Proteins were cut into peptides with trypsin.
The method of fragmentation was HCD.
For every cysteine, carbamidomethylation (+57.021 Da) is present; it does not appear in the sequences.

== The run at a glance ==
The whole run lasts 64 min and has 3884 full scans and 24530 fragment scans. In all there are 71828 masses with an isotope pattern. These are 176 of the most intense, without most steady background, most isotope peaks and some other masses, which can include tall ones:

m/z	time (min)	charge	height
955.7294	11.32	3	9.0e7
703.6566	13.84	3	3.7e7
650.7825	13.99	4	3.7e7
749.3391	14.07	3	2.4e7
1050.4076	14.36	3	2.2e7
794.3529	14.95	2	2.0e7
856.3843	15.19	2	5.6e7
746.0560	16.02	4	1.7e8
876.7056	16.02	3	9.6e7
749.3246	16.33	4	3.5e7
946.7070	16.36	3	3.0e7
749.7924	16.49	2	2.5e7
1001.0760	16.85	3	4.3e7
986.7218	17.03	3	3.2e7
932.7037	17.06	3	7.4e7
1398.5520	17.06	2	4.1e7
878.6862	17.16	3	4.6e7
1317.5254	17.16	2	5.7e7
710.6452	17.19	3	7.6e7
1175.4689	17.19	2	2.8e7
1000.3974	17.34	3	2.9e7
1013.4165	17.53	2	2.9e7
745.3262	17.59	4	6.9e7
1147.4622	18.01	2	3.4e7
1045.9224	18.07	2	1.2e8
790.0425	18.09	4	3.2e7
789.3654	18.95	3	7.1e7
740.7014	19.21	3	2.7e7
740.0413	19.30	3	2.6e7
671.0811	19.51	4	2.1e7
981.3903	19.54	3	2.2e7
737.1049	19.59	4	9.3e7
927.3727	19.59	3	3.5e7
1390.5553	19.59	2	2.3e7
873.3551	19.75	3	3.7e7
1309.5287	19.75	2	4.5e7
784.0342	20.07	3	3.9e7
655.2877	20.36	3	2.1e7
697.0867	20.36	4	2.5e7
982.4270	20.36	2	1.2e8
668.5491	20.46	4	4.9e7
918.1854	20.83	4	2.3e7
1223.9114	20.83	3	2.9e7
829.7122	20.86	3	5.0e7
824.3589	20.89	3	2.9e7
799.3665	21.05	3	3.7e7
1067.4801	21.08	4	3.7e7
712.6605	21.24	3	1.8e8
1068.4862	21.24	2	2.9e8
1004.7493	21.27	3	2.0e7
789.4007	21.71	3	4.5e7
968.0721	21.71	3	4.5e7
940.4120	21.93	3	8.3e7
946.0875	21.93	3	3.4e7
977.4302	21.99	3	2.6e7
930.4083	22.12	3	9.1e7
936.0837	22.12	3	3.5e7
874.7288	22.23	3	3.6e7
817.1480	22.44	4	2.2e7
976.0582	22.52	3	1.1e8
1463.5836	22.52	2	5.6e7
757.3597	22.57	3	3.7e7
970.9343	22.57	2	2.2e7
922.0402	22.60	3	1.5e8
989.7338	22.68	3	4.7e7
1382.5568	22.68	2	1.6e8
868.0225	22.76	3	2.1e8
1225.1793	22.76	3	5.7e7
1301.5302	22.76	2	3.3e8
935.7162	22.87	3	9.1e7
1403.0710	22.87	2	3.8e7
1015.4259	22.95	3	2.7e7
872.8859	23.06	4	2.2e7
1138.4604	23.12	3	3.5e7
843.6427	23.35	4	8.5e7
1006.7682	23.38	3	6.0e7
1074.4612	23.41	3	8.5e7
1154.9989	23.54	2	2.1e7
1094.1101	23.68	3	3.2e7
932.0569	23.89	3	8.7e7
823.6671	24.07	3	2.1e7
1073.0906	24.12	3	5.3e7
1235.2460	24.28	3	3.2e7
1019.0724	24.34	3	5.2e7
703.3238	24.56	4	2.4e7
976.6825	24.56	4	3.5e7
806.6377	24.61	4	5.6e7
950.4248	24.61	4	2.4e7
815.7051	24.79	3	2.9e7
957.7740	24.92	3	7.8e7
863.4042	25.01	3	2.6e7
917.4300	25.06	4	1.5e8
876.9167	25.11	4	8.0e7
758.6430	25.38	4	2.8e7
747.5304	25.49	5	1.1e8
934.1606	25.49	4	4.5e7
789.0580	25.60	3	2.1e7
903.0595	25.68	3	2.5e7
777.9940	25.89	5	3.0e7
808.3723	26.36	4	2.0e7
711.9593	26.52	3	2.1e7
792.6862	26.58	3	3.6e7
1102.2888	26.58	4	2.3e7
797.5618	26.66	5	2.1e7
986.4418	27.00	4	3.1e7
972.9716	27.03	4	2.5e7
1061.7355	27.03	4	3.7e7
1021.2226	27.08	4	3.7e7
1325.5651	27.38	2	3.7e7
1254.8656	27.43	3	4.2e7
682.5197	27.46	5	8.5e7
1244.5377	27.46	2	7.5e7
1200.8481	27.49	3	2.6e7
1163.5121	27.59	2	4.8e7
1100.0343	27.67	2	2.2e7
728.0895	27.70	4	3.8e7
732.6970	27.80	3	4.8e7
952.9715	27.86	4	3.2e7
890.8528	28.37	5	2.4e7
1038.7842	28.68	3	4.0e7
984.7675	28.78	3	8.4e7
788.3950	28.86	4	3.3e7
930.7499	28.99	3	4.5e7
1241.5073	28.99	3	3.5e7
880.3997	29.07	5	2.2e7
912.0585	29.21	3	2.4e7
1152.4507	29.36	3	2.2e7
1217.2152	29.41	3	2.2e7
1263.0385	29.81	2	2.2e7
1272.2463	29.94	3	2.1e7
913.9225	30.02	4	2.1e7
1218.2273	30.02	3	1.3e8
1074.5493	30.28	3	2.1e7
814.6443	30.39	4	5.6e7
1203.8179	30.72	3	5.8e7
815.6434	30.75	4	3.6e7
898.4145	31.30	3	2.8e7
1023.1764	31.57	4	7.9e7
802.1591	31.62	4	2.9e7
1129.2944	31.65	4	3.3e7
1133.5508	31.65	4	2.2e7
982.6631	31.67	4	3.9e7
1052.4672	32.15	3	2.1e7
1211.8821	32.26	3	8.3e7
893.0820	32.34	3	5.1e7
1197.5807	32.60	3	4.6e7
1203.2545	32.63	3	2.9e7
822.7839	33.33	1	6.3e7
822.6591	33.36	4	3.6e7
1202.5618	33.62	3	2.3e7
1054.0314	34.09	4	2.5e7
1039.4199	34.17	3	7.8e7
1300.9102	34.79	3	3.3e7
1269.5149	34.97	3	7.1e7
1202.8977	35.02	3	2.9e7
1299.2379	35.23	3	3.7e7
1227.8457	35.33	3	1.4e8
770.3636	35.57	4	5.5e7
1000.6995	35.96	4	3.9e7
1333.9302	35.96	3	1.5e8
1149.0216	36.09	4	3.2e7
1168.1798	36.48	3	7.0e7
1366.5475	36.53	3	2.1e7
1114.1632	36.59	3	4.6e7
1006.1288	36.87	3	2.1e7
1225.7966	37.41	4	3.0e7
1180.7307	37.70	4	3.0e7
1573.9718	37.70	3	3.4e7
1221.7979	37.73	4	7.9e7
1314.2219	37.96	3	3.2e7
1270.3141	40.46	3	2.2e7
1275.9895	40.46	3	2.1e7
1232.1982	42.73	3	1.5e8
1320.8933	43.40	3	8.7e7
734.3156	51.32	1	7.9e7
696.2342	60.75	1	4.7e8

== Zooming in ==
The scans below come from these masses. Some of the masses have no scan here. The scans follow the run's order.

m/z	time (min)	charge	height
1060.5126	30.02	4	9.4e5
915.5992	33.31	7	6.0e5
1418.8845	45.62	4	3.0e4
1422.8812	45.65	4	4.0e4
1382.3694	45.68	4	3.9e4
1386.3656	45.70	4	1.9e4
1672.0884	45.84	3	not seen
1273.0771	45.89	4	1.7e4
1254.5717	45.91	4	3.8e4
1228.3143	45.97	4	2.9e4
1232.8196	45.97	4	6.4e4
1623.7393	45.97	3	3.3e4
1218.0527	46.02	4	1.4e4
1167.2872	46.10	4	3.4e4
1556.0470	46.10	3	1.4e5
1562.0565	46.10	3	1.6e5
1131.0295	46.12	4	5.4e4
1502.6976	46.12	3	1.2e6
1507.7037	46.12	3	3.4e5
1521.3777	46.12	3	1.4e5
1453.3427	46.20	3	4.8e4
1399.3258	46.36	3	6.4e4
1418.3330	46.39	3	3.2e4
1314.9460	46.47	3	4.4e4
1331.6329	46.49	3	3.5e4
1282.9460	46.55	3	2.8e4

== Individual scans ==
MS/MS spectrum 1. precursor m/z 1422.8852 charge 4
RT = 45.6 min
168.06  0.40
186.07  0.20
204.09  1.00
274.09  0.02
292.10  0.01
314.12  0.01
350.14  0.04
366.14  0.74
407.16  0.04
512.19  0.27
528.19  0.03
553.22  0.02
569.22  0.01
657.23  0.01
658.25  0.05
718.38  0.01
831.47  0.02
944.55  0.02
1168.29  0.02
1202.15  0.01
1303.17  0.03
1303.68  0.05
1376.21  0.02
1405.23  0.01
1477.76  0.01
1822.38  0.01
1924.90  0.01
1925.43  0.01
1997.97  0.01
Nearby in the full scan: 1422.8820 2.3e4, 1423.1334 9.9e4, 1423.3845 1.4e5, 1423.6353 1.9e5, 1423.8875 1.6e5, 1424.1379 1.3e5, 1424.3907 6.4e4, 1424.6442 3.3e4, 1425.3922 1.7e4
Peak labels: nothing assigned
Assignment: no peptide assigned

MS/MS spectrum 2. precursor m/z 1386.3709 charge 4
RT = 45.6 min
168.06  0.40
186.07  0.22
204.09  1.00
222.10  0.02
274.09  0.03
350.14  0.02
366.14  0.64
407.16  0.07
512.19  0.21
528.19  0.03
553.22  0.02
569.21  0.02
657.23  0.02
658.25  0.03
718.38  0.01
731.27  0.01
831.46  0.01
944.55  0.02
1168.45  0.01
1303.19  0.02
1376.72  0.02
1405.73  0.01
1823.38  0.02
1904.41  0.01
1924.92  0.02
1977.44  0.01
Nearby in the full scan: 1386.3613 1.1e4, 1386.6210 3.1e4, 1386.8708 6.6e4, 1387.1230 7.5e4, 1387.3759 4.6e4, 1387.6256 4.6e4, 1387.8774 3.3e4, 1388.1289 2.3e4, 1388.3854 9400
Peak labels: nothing assigned
Assignment: no reliable match

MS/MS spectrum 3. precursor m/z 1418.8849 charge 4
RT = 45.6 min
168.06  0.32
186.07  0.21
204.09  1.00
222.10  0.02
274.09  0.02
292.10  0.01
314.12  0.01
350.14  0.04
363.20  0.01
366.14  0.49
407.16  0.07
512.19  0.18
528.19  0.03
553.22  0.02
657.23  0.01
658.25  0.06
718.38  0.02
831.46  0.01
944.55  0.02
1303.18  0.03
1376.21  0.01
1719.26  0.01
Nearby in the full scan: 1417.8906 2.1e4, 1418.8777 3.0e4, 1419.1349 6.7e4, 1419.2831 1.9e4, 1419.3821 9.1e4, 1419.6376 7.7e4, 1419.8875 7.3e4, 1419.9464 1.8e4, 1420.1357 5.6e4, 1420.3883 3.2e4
Peak labels: nothing assigned
Assignment: no confident match

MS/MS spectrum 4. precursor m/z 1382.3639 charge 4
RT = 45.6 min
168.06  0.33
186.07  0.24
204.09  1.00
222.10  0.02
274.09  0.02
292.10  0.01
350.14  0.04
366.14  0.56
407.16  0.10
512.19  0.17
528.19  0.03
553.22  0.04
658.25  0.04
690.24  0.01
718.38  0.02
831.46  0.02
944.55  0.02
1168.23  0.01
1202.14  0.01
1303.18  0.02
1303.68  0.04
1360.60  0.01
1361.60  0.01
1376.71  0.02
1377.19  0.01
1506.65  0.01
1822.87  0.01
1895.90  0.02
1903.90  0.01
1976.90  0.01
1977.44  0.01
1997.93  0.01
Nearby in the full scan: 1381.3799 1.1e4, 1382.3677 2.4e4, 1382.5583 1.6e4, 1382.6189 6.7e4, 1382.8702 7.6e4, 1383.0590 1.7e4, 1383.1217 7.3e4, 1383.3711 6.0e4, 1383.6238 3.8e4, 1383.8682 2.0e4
Peak labels: nothing assigned
Assignment: unknown

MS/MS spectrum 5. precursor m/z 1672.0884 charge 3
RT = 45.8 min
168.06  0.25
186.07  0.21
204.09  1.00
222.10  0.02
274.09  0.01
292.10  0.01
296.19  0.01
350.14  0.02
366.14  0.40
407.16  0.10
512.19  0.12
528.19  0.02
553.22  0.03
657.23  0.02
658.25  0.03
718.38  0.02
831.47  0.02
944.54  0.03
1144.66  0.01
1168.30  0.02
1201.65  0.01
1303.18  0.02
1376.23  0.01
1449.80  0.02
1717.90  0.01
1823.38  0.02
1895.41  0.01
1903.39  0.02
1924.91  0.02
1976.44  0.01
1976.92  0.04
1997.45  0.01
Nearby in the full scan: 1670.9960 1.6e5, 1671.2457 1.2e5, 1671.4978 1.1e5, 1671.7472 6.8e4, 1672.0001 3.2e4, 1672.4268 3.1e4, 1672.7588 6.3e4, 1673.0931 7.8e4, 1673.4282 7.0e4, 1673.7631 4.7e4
Peak labels: ox HexNAc = 204.09, ox HexHexNAc = 366.14, ox HexNAc-2H2O = 168.06, ox HexNAc-H2O = 186.07, ox HexHexNAcFuc = 512.19, y8 = 944.54, ox Hex2HexNAc = 528.19, y6 = 718.38, ox HexHexNAcNeuAc = 657.23, Y1(2+) = 1303.18, y7 = 831.47, y13 = 1449.80, Y0(2+) = 1201.65, y16 = 1717.90, y10 = 1144.66, ox NeuAc = 292.10, ox NeuAc-H2O = 274.09, Y1+Fuc(2+) = 1376.23, b3-H2O = 296.19
Assignment: LSLLEEPGNGTFTVILNQLTSR with an N-glycan of about 2612 Da, composition not settled
How sure: highly likely

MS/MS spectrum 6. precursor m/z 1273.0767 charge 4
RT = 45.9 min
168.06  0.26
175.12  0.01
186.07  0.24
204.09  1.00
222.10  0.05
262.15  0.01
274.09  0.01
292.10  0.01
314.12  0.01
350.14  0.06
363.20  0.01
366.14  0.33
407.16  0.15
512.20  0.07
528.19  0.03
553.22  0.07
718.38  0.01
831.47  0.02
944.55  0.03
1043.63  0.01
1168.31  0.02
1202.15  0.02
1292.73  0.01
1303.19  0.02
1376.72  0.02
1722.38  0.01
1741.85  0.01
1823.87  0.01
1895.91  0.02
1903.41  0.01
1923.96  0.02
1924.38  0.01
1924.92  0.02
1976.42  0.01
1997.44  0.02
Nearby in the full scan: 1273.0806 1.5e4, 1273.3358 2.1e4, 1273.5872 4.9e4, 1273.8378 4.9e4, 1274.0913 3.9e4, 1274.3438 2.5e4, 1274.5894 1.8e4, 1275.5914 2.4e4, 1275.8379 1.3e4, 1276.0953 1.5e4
Peak labels: nothing assigned
Assignment: unknown

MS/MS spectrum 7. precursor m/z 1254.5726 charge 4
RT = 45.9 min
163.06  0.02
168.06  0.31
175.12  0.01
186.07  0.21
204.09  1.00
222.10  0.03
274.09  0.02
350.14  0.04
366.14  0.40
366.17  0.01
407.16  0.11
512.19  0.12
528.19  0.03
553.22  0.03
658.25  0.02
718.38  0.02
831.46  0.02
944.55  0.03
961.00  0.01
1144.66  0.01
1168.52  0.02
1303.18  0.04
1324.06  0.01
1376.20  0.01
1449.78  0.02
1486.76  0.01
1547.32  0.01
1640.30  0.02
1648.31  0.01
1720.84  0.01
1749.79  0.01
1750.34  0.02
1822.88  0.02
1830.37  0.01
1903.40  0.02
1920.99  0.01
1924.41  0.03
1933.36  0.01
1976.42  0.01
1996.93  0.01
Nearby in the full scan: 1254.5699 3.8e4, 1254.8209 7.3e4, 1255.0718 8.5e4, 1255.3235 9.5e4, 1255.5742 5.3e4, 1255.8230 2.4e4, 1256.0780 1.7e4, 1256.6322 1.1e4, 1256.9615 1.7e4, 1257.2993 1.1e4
Peak labels: nothing assigned
Assignment: no reliable match

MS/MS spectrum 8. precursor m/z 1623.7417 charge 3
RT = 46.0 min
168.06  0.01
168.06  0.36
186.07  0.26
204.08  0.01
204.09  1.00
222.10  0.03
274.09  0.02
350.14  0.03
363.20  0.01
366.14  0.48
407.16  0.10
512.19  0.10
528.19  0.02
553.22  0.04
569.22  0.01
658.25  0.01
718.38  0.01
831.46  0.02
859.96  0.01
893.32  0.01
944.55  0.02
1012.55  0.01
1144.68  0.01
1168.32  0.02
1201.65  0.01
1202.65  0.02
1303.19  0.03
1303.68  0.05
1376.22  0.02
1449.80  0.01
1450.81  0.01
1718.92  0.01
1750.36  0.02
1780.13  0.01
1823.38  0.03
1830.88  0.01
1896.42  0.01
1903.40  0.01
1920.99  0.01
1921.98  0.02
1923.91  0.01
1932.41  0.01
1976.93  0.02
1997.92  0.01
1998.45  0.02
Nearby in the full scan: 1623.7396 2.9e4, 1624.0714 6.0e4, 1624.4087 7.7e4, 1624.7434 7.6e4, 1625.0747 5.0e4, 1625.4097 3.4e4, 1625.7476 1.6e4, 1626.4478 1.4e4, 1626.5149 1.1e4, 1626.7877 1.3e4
Peak labels: ox HexNAc = 204.09, ox HexHexNAc = 366.14, ox HexNAc-2H2O = 168.06, ox HexNAc-H2O = 186.07, ox HexHexNAcFuc = 512.19, Y1(2+) iso1 = 1303.68, Y1(2+) = 1303.19, Y1+Fuc(2+) = 1376.22, y7 = 831.46, ox Hex2HexNAc = 528.19, y8 = 944.55, y10 = 1144.68, y3 = 363.20, y6 = 718.38, y13 iso1 = 1450.81, y13 = 1449.80, Y0(2+) = 1201.65
Assignment: LSLLEEPGNGTFTVILNQLTSR carrying about 2467 Da of N-glycan of unsettled composition
How sure: highly likely

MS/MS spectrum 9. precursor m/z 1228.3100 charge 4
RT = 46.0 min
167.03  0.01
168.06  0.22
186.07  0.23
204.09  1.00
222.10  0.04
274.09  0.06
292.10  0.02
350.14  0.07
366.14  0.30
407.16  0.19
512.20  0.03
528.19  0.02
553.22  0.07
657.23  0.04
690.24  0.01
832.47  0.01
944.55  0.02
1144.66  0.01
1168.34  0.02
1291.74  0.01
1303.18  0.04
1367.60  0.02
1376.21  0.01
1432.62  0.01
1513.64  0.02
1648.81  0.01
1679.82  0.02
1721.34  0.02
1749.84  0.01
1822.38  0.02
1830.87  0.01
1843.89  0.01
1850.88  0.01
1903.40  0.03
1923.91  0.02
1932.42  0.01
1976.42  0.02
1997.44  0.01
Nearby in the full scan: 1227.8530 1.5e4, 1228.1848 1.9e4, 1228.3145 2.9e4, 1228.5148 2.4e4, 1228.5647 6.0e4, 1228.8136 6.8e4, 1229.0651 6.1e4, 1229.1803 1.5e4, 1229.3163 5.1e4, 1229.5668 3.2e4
Peak labels: nothing assigned
Assignment: not identified

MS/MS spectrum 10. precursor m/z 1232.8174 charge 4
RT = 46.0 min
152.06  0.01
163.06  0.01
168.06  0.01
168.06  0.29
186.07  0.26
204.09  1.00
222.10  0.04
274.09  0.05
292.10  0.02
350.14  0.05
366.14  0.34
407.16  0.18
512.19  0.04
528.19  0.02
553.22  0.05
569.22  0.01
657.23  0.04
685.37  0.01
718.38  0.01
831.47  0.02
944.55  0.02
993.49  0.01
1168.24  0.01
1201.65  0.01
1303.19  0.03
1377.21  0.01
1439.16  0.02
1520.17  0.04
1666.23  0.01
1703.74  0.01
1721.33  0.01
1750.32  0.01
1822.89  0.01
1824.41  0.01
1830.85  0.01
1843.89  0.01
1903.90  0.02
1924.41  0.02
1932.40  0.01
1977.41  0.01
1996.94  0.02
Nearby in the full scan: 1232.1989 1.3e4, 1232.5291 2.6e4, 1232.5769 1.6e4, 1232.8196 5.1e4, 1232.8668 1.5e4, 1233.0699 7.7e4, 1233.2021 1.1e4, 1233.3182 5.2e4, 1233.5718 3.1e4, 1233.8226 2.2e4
Peak labels: nothing assigned
Assignment: unassigned

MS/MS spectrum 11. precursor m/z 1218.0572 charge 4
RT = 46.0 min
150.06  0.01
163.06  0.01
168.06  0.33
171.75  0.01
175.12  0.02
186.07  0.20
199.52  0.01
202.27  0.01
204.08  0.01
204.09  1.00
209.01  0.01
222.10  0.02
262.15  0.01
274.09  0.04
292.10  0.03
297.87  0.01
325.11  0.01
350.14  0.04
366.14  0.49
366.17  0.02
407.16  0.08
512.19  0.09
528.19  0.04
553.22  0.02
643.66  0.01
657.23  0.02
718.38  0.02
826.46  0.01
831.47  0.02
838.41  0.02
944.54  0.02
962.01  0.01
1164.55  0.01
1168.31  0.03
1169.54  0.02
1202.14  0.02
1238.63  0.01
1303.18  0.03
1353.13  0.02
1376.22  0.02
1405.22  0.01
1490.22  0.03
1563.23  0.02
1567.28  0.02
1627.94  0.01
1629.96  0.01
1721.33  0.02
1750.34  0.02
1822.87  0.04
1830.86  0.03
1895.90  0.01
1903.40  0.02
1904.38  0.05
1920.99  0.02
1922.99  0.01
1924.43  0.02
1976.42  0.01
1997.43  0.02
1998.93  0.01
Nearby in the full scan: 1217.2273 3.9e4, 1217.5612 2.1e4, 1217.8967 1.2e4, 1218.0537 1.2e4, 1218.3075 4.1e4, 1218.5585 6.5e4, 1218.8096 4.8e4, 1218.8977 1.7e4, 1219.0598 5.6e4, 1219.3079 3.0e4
Peak labels: ox HexNAc = 204.09, ox HexHexNAc = 366.14, ox HexNAc-2H2O = 168.06, ox HexNAc-H2O = 186.07, ox HexHexNAcFuc = 512.19, ox NeuAc-H2O = 274.09, ox Hex2HexNAc = 528.19, Y1(2+) = 1303.18, ox NeuAc = 292.10, y8 = 944.54, y7 = 831.47, ox HexHexNAcNeuAc = 657.23, y6 = 718.38, Y1+Fuc(2+) = 1376.22, y1 = 175.12, y2 = 262.15
Assignment: LSLLEEPGN[+2465.8937]GTFTVILNQLTSR with an M+1 precursor
How sure: highly likely

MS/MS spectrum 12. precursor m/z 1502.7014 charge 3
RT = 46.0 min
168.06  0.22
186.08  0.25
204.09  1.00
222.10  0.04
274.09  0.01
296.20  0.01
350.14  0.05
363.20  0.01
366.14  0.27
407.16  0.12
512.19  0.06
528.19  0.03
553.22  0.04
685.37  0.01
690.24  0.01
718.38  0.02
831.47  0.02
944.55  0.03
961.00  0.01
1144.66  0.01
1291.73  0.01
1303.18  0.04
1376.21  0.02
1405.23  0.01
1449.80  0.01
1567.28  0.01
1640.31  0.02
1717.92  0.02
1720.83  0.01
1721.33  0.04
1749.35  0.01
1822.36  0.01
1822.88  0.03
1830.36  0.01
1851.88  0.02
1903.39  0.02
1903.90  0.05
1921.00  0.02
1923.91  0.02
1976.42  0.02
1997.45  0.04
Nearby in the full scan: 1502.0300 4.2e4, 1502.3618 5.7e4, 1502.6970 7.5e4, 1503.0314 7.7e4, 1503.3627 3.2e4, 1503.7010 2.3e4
Peak labels: ox HexNAc = 204.09, ox HexHexNAc = 366.14, ox HexNAc-H2O = 186.08, ox HexNAc-2H2O = 168.06, ox HexHexNAcFuc = 512.19, Y1(2+) = 1303.18, ox Hex2HexNAc = 528.19, y8 = 944.55, y7 = 831.47, y6 = 718.38, Y1+Fuc(2+) = 1376.21, y16 = 1717.92, y13 = 1449.80, b3-H2O = 296.20, y11 = 1291.73, y10 = 1144.66, b6 = 685.37, y3 = 363.20
Assignment: LSLLEEPGNGTFTVILNQLTSR plus an N-glycan near 2102 Da; its composition is open, taking the precursor as the M+2 isotope peak
How sure: highly likely

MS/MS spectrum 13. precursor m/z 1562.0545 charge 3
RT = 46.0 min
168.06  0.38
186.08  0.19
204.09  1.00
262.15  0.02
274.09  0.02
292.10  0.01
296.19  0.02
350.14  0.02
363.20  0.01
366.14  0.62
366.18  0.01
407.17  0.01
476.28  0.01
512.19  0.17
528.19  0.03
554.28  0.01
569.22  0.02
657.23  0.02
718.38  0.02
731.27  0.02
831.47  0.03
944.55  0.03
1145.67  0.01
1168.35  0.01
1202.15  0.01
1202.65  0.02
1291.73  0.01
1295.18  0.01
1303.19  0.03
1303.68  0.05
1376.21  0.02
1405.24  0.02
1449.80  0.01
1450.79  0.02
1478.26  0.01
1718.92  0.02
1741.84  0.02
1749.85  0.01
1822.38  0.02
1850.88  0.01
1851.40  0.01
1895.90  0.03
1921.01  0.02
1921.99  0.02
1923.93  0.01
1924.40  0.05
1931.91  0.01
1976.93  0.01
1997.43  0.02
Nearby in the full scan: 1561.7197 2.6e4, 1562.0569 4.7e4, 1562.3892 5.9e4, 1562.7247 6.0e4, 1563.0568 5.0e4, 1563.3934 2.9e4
Peak labels: ox HexNAc = 204.09, ox HexHexNAc = 366.14, ox HexNAc-2H2O = 168.06, ox HexNAc-H2O = 186.08, ox HexHexNAcFuc = 512.19, Y1(2+) iso1 = 1303.68, ox Hex2HexNAc = 528.19, y7 = 831.47, y8 = 944.55, Y1(2+) = 1303.19, Y1+Fuc(2+) = 1376.21, b3-H2O = 296.19, y6 = 718.38, y13 iso1 = 1450.79, y2 = 262.15, y3 = 363.20, y13 = 1449.80, y11 = 1291.73, y4 = 476.28
Assignment: LSLLEEPGNGTFTVILNQLTSR, glycosylated (about 2280 Da of glycan, composition uncertain), taking the precursor as the M+2 isotope peak
How sure: highly likely

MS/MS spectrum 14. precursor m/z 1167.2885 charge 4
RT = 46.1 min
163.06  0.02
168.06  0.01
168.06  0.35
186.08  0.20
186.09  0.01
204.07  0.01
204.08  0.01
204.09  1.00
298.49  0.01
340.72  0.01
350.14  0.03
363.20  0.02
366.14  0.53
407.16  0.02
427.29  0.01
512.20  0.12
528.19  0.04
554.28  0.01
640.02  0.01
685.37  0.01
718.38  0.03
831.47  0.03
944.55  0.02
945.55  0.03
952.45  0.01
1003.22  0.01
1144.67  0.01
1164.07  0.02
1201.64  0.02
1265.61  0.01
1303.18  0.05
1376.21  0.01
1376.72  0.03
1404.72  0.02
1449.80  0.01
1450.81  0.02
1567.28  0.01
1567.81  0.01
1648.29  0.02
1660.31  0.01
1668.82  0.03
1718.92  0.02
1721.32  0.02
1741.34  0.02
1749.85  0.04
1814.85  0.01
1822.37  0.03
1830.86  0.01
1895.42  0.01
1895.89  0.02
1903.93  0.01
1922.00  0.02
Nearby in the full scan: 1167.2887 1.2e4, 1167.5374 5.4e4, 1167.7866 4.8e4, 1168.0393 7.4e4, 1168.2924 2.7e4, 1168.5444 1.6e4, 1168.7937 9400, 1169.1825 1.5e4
Peak labels: ox HexNAc = 204.09, ox HexHexNAc = 366.14, ox HexNAc-2H2O = 168.06, ox HexNAc-H2O = 186.08, ox HexHexNAcFuc = 512.20, Y1(2+) = 1303.18, ox Hex2HexNAc = 528.19, y7 = 831.47, Y1+Fuc(2+) iso1 = 1376.72, y6 = 718.38, y8 iso1 = 945.55, y8 = 944.55, Y2(2+) = 1404.72, y13 iso1 = 1450.81, Y0(2+) = 1201.64, y3 = 363.20, b6 = 685.37, y13 = 1449.80, Y1+Fuc(2+) = 1376.21, y10 = 1144.67, b4 = 427.29
Assignment: LSLLEEPGNGTFTVILNQLTSR with an N-glycan of about 2264 Da, composition not settled
How sure: highly likely

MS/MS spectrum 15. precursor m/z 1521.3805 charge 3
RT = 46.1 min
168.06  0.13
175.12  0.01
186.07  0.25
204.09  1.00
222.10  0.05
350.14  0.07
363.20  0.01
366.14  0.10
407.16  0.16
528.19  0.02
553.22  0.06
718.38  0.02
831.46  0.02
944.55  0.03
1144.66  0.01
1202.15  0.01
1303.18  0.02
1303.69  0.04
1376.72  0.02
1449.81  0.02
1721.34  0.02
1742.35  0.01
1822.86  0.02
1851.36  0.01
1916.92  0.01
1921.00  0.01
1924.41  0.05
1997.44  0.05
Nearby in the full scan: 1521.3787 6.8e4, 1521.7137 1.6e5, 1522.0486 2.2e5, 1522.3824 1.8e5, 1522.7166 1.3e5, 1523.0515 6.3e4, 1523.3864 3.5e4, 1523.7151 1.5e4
Peak labels: nothing assigned
Assignment: no reliable match

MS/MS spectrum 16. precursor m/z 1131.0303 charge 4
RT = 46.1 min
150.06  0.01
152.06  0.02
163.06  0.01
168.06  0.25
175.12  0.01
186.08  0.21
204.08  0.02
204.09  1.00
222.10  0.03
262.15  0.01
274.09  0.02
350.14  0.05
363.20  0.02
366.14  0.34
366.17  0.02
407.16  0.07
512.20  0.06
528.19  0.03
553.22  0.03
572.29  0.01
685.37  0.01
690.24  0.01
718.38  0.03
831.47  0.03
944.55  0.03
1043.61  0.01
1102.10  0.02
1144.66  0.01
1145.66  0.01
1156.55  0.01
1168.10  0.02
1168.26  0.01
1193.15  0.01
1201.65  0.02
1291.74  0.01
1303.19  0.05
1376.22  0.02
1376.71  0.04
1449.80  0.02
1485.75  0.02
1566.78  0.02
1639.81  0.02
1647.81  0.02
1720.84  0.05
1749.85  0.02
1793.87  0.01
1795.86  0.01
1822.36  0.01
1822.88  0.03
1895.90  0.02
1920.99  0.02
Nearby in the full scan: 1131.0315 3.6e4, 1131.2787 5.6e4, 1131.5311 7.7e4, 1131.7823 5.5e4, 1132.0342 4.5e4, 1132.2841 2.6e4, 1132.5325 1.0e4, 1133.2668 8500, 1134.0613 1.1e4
Peak labels: ox HexNAc = 204.09, ox HexHexNAc = 366.14, ox HexNAc-2H2O = 168.06, ox HexNAc-H2O = 186.08, ox HexHexNAcFuc = 512.20, Y1(2+) = 1303.19, Y1+Fuc(2+) iso1 = 1376.71, y6 = 718.38, y8 = 944.55, y7 = 831.47, ox Hex2HexNAc = 528.19, Y4(2+) = 1566.78, Y1+Fuc(2+) = 1376.22, y13 = 1449.80, Y5(2+) = 1647.81, Y3(2+) = 1485.75, Y0(2+) = 1201.65, y3 = 363.20, y2 = 262.15, y1 = 175.12, b6 = 685.37, y11 = 1291.74, y9 = 1043.61, y10 iso1 = 1145.66, y10 = 1144.66
Assignment: LSLLEEPGNGTFTVILNQLTSR carrying about 2118 Da of N-glycan of unsettled composition, taking the precursor as the M+1 isotope peak
How sure: highly likely

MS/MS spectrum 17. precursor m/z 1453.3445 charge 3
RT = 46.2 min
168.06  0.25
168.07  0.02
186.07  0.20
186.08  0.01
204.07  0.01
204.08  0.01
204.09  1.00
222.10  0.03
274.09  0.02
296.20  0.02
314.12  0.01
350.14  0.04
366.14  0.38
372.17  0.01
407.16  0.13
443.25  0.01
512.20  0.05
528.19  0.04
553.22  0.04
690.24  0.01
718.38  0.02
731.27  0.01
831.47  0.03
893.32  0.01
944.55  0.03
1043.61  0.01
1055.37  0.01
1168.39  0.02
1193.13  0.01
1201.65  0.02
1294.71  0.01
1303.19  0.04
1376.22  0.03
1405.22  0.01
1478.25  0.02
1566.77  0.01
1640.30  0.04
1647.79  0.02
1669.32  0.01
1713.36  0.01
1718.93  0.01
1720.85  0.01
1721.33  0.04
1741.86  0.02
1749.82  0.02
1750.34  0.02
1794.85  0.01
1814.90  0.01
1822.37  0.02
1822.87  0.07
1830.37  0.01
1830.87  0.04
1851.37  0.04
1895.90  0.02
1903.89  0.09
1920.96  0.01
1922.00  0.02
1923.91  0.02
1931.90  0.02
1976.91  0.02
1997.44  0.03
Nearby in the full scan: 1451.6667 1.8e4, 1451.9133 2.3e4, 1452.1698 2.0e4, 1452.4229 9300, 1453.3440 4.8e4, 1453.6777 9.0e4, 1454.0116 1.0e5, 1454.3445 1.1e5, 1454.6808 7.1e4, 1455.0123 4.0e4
Peak labels: nothing assigned
Assignment: none found

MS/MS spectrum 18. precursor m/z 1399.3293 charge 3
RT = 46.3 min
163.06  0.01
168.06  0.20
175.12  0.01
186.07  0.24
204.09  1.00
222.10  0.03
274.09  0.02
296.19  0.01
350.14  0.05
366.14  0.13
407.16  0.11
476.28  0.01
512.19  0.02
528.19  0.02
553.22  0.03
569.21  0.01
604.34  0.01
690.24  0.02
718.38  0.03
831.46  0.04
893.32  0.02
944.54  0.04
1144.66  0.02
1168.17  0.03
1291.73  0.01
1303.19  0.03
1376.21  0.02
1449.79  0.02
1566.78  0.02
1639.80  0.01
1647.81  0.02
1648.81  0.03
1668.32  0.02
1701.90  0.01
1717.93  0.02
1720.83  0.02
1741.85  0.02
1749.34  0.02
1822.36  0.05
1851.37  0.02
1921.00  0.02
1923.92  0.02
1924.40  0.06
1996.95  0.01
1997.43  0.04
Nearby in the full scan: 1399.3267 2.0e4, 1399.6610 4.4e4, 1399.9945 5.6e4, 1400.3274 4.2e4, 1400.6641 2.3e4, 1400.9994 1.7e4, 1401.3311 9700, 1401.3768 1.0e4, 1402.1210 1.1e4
Peak labels: ox HexNAc = 204.09, ox HexNAc-H2O = 186.07, ox HexNAc-2H2O = 168.06, ox HexHexNAc = 366.14, y8 = 944.54, y7 = 831.46, Y1(2+) = 1303.19, y6 = 718.38, ox Hex2HexNAc = 528.19, y16 = 1717.93, ox HexHexNAcFuc = 512.19, y13 = 1449.79, y10 = 1144.66, Y5(2+) = 1647.81, Y4(2+) = 1566.78, Y1+Fuc(2+) = 1376.21, b3-H2O = 296.19, y11 = 1291.73, y1 = 175.12, y5 = 604.34, y4 = 476.28
Assignment: LSLLEEPGNGTFTVILNQLTSR carrying about 1794 Da of N-glycan of unsettled composition
How sure: highly likely

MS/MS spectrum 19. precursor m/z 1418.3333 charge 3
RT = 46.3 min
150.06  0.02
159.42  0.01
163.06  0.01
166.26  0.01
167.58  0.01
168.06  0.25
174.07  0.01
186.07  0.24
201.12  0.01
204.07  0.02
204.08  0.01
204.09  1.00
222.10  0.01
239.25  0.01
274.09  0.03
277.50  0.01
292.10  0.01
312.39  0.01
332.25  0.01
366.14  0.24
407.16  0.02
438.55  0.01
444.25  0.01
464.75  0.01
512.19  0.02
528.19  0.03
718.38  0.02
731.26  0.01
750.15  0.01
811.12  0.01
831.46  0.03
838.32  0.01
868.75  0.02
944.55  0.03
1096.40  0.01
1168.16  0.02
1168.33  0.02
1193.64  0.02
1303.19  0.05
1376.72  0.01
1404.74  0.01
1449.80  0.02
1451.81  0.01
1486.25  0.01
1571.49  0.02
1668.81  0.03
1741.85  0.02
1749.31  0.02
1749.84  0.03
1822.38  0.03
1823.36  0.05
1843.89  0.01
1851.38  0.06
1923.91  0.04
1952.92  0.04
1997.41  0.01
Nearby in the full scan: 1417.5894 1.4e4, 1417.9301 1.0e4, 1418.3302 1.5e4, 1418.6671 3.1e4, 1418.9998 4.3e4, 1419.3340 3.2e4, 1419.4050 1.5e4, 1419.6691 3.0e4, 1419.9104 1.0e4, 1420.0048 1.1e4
Peak labels: nothing assigned
Assignment: unidentified

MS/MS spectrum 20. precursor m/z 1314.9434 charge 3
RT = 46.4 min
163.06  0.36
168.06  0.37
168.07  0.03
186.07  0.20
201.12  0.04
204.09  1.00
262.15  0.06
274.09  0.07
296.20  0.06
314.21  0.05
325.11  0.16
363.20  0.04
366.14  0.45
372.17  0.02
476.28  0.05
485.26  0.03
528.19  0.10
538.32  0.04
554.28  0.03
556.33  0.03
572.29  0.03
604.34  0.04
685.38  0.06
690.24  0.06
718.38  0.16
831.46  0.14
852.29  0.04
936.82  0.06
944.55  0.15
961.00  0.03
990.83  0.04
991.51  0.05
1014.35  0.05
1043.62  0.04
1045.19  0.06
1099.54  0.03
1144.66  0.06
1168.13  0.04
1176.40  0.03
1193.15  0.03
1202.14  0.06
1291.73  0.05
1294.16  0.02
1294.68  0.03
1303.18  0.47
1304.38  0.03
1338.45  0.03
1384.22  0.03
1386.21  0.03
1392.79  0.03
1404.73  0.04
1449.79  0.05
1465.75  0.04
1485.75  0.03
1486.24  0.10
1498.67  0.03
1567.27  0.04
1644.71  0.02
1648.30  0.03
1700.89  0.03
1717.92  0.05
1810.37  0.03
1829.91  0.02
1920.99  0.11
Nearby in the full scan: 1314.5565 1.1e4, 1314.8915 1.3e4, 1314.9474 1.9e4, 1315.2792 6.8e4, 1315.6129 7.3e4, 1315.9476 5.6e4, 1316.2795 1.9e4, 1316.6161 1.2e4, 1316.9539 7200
Peak labels: ox HexNAc = 204.09, Y1(2+) = 1303.18, ox HexHexNAc = 366.14, ox HexNAc-2H2O = 168.06, ox HexNAc-H2O = 186.07, y6 = 718.38, y8 = 944.55, y7 = 831.46, ox Hex2HexNAc = 528.19, Y3(2+) iso1 = 1486.24, b3-H2O = 296.20, Y2(3+) = 936.82, y10 = 1144.66, y2 = 262.15, b6 = 685.38, y13 = 1449.79, y16 = 1717.92, b3 = 314.21, y11 = 1291.73, y4 = 476.28, Y2(2+) = 1404.73, y5 = 604.34, y9 = 1043.62, b5-H2O = 538.32, b2 = 201.12, y3 = 363.20, Y3(3+) = 990.83, y16-NH3 = 1700.89, Y3(2+) = 1485.75, internal-LLEE = 485.26, b5 = 556.33, y12 = 1392.79, internal-LEE = 372.17
Assignment: LSLLEEPGN[+1540.5285]GTFTVILNQLTSR
How sure: highly likely

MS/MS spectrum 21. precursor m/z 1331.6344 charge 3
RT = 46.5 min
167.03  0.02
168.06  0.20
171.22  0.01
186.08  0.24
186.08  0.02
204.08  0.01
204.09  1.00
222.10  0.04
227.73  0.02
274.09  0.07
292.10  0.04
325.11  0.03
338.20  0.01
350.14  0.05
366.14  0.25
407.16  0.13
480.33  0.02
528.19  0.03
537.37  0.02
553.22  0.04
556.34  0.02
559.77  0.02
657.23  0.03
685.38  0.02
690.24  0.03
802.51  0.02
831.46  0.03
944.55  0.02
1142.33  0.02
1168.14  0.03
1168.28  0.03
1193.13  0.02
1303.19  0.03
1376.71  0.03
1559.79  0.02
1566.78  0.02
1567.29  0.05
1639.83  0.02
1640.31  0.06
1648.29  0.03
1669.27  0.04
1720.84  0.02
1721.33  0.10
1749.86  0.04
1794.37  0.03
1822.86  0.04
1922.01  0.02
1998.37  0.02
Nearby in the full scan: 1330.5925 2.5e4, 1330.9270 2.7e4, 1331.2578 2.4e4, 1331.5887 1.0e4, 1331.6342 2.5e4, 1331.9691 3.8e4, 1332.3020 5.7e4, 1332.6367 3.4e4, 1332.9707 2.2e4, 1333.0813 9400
Peak labels: nothing assigned
Assignment: unknown

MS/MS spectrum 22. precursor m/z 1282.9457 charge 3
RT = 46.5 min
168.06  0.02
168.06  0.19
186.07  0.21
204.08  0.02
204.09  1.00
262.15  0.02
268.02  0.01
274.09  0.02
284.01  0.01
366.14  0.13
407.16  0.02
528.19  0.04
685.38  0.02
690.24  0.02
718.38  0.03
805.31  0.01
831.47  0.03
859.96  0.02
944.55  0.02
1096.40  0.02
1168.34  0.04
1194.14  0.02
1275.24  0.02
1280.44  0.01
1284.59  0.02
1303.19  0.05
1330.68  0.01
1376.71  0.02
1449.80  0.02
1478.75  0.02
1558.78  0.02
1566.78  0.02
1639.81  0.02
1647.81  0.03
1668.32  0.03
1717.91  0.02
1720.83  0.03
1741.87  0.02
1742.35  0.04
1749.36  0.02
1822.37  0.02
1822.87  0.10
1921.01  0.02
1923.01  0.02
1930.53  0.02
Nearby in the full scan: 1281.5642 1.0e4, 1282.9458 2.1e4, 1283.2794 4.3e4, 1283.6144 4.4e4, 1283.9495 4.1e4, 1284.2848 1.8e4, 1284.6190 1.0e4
Peak labels: ox HexNAc = 204.09, ox HexNAc-H2O = 186.07, ox HexNAc-2H2O = 168.06, ox HexHexNAc = 366.14, Y1(2+) = 1303.19, ox Hex2HexNAc = 528.19, y6 = 718.38, y7 = 831.47, Y5(2+) = 1647.81, y8 = 944.55, Y4(2+) = 1566.78, y13 = 1449.80, b6 = 685.38, y2 = 262.15, y16 = 1717.91
Assignment: LSLLEEPGNGTFTVILNQLTSR, glycosylated (about 1445 Da of glycan, composition uncertain)
How sure: highly likely

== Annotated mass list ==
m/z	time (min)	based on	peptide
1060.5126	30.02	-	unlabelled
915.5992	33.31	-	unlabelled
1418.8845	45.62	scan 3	unlabelled
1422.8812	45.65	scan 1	unlabelled
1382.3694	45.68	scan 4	unlabelled
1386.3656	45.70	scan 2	unlabelled
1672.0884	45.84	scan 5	LSLLEEPGNGTFTVILNQLTSR, glycosylated (about 2612 Da of glycan, composition uncertain)
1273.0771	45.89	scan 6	unlabelled
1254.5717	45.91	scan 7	unlabelled
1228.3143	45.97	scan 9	unlabelled
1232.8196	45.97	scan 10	unlabelled
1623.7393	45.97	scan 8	LSLLEEPGNGTFTVILNQLTSR with an N-glycan of about 2467 Da, composition not settled
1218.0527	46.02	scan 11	LSLLEEPGN[+2465.8937]GTFTVILNQLTSR with an M+1 precursor
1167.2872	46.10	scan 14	LSLLEEPGNGTFTVILNQLTSR with an N-glycan of about 2264 Da, composition not settled
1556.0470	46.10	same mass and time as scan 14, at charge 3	LSLLEEPGNGTFTVILNQLTSR, glycosylated (about 2264 Da of glycan, composition uncertain)
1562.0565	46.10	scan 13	LSLLEEPGNGTFTVILNQLTSR with an N-glycan of about 2280 Da, composition not settled, taking the precursor as the M+2 isotope peak
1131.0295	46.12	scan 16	LSLLEEPGNGTFTVILNQLTSR with an N-glycan of about 2118 Da, composition not settled, taking the precursor as the M+1 isotope peak
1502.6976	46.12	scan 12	LSLLEEPGNGTFTVILNQLTSR carrying about 2102 Da of N-glycan of unsettled composition, taking the precursor as the M+2 isotope peak
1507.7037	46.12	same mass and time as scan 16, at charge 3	LSLLEEPGNGTFTVILNQLTSR with an N-glycan of about 2118 Da, composition not settled, taking the precursor as the M+1 isotope peak
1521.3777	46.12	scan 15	unlabelled
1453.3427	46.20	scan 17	unlabelled
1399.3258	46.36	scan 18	LSLLEEPGNGTFTVILNQLTSR, glycosylated (about 1794 Da of glycan, composition uncertain)
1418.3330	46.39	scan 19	unlabelled
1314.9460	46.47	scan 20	LSLLEEPGN[+1540.5285]GTFTVILNQLTSR
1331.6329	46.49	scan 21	unlabelled
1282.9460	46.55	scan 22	LSLLEEPGNGTFTVILNQLTSR plus an N-glycan near 1445 Da; its composition is open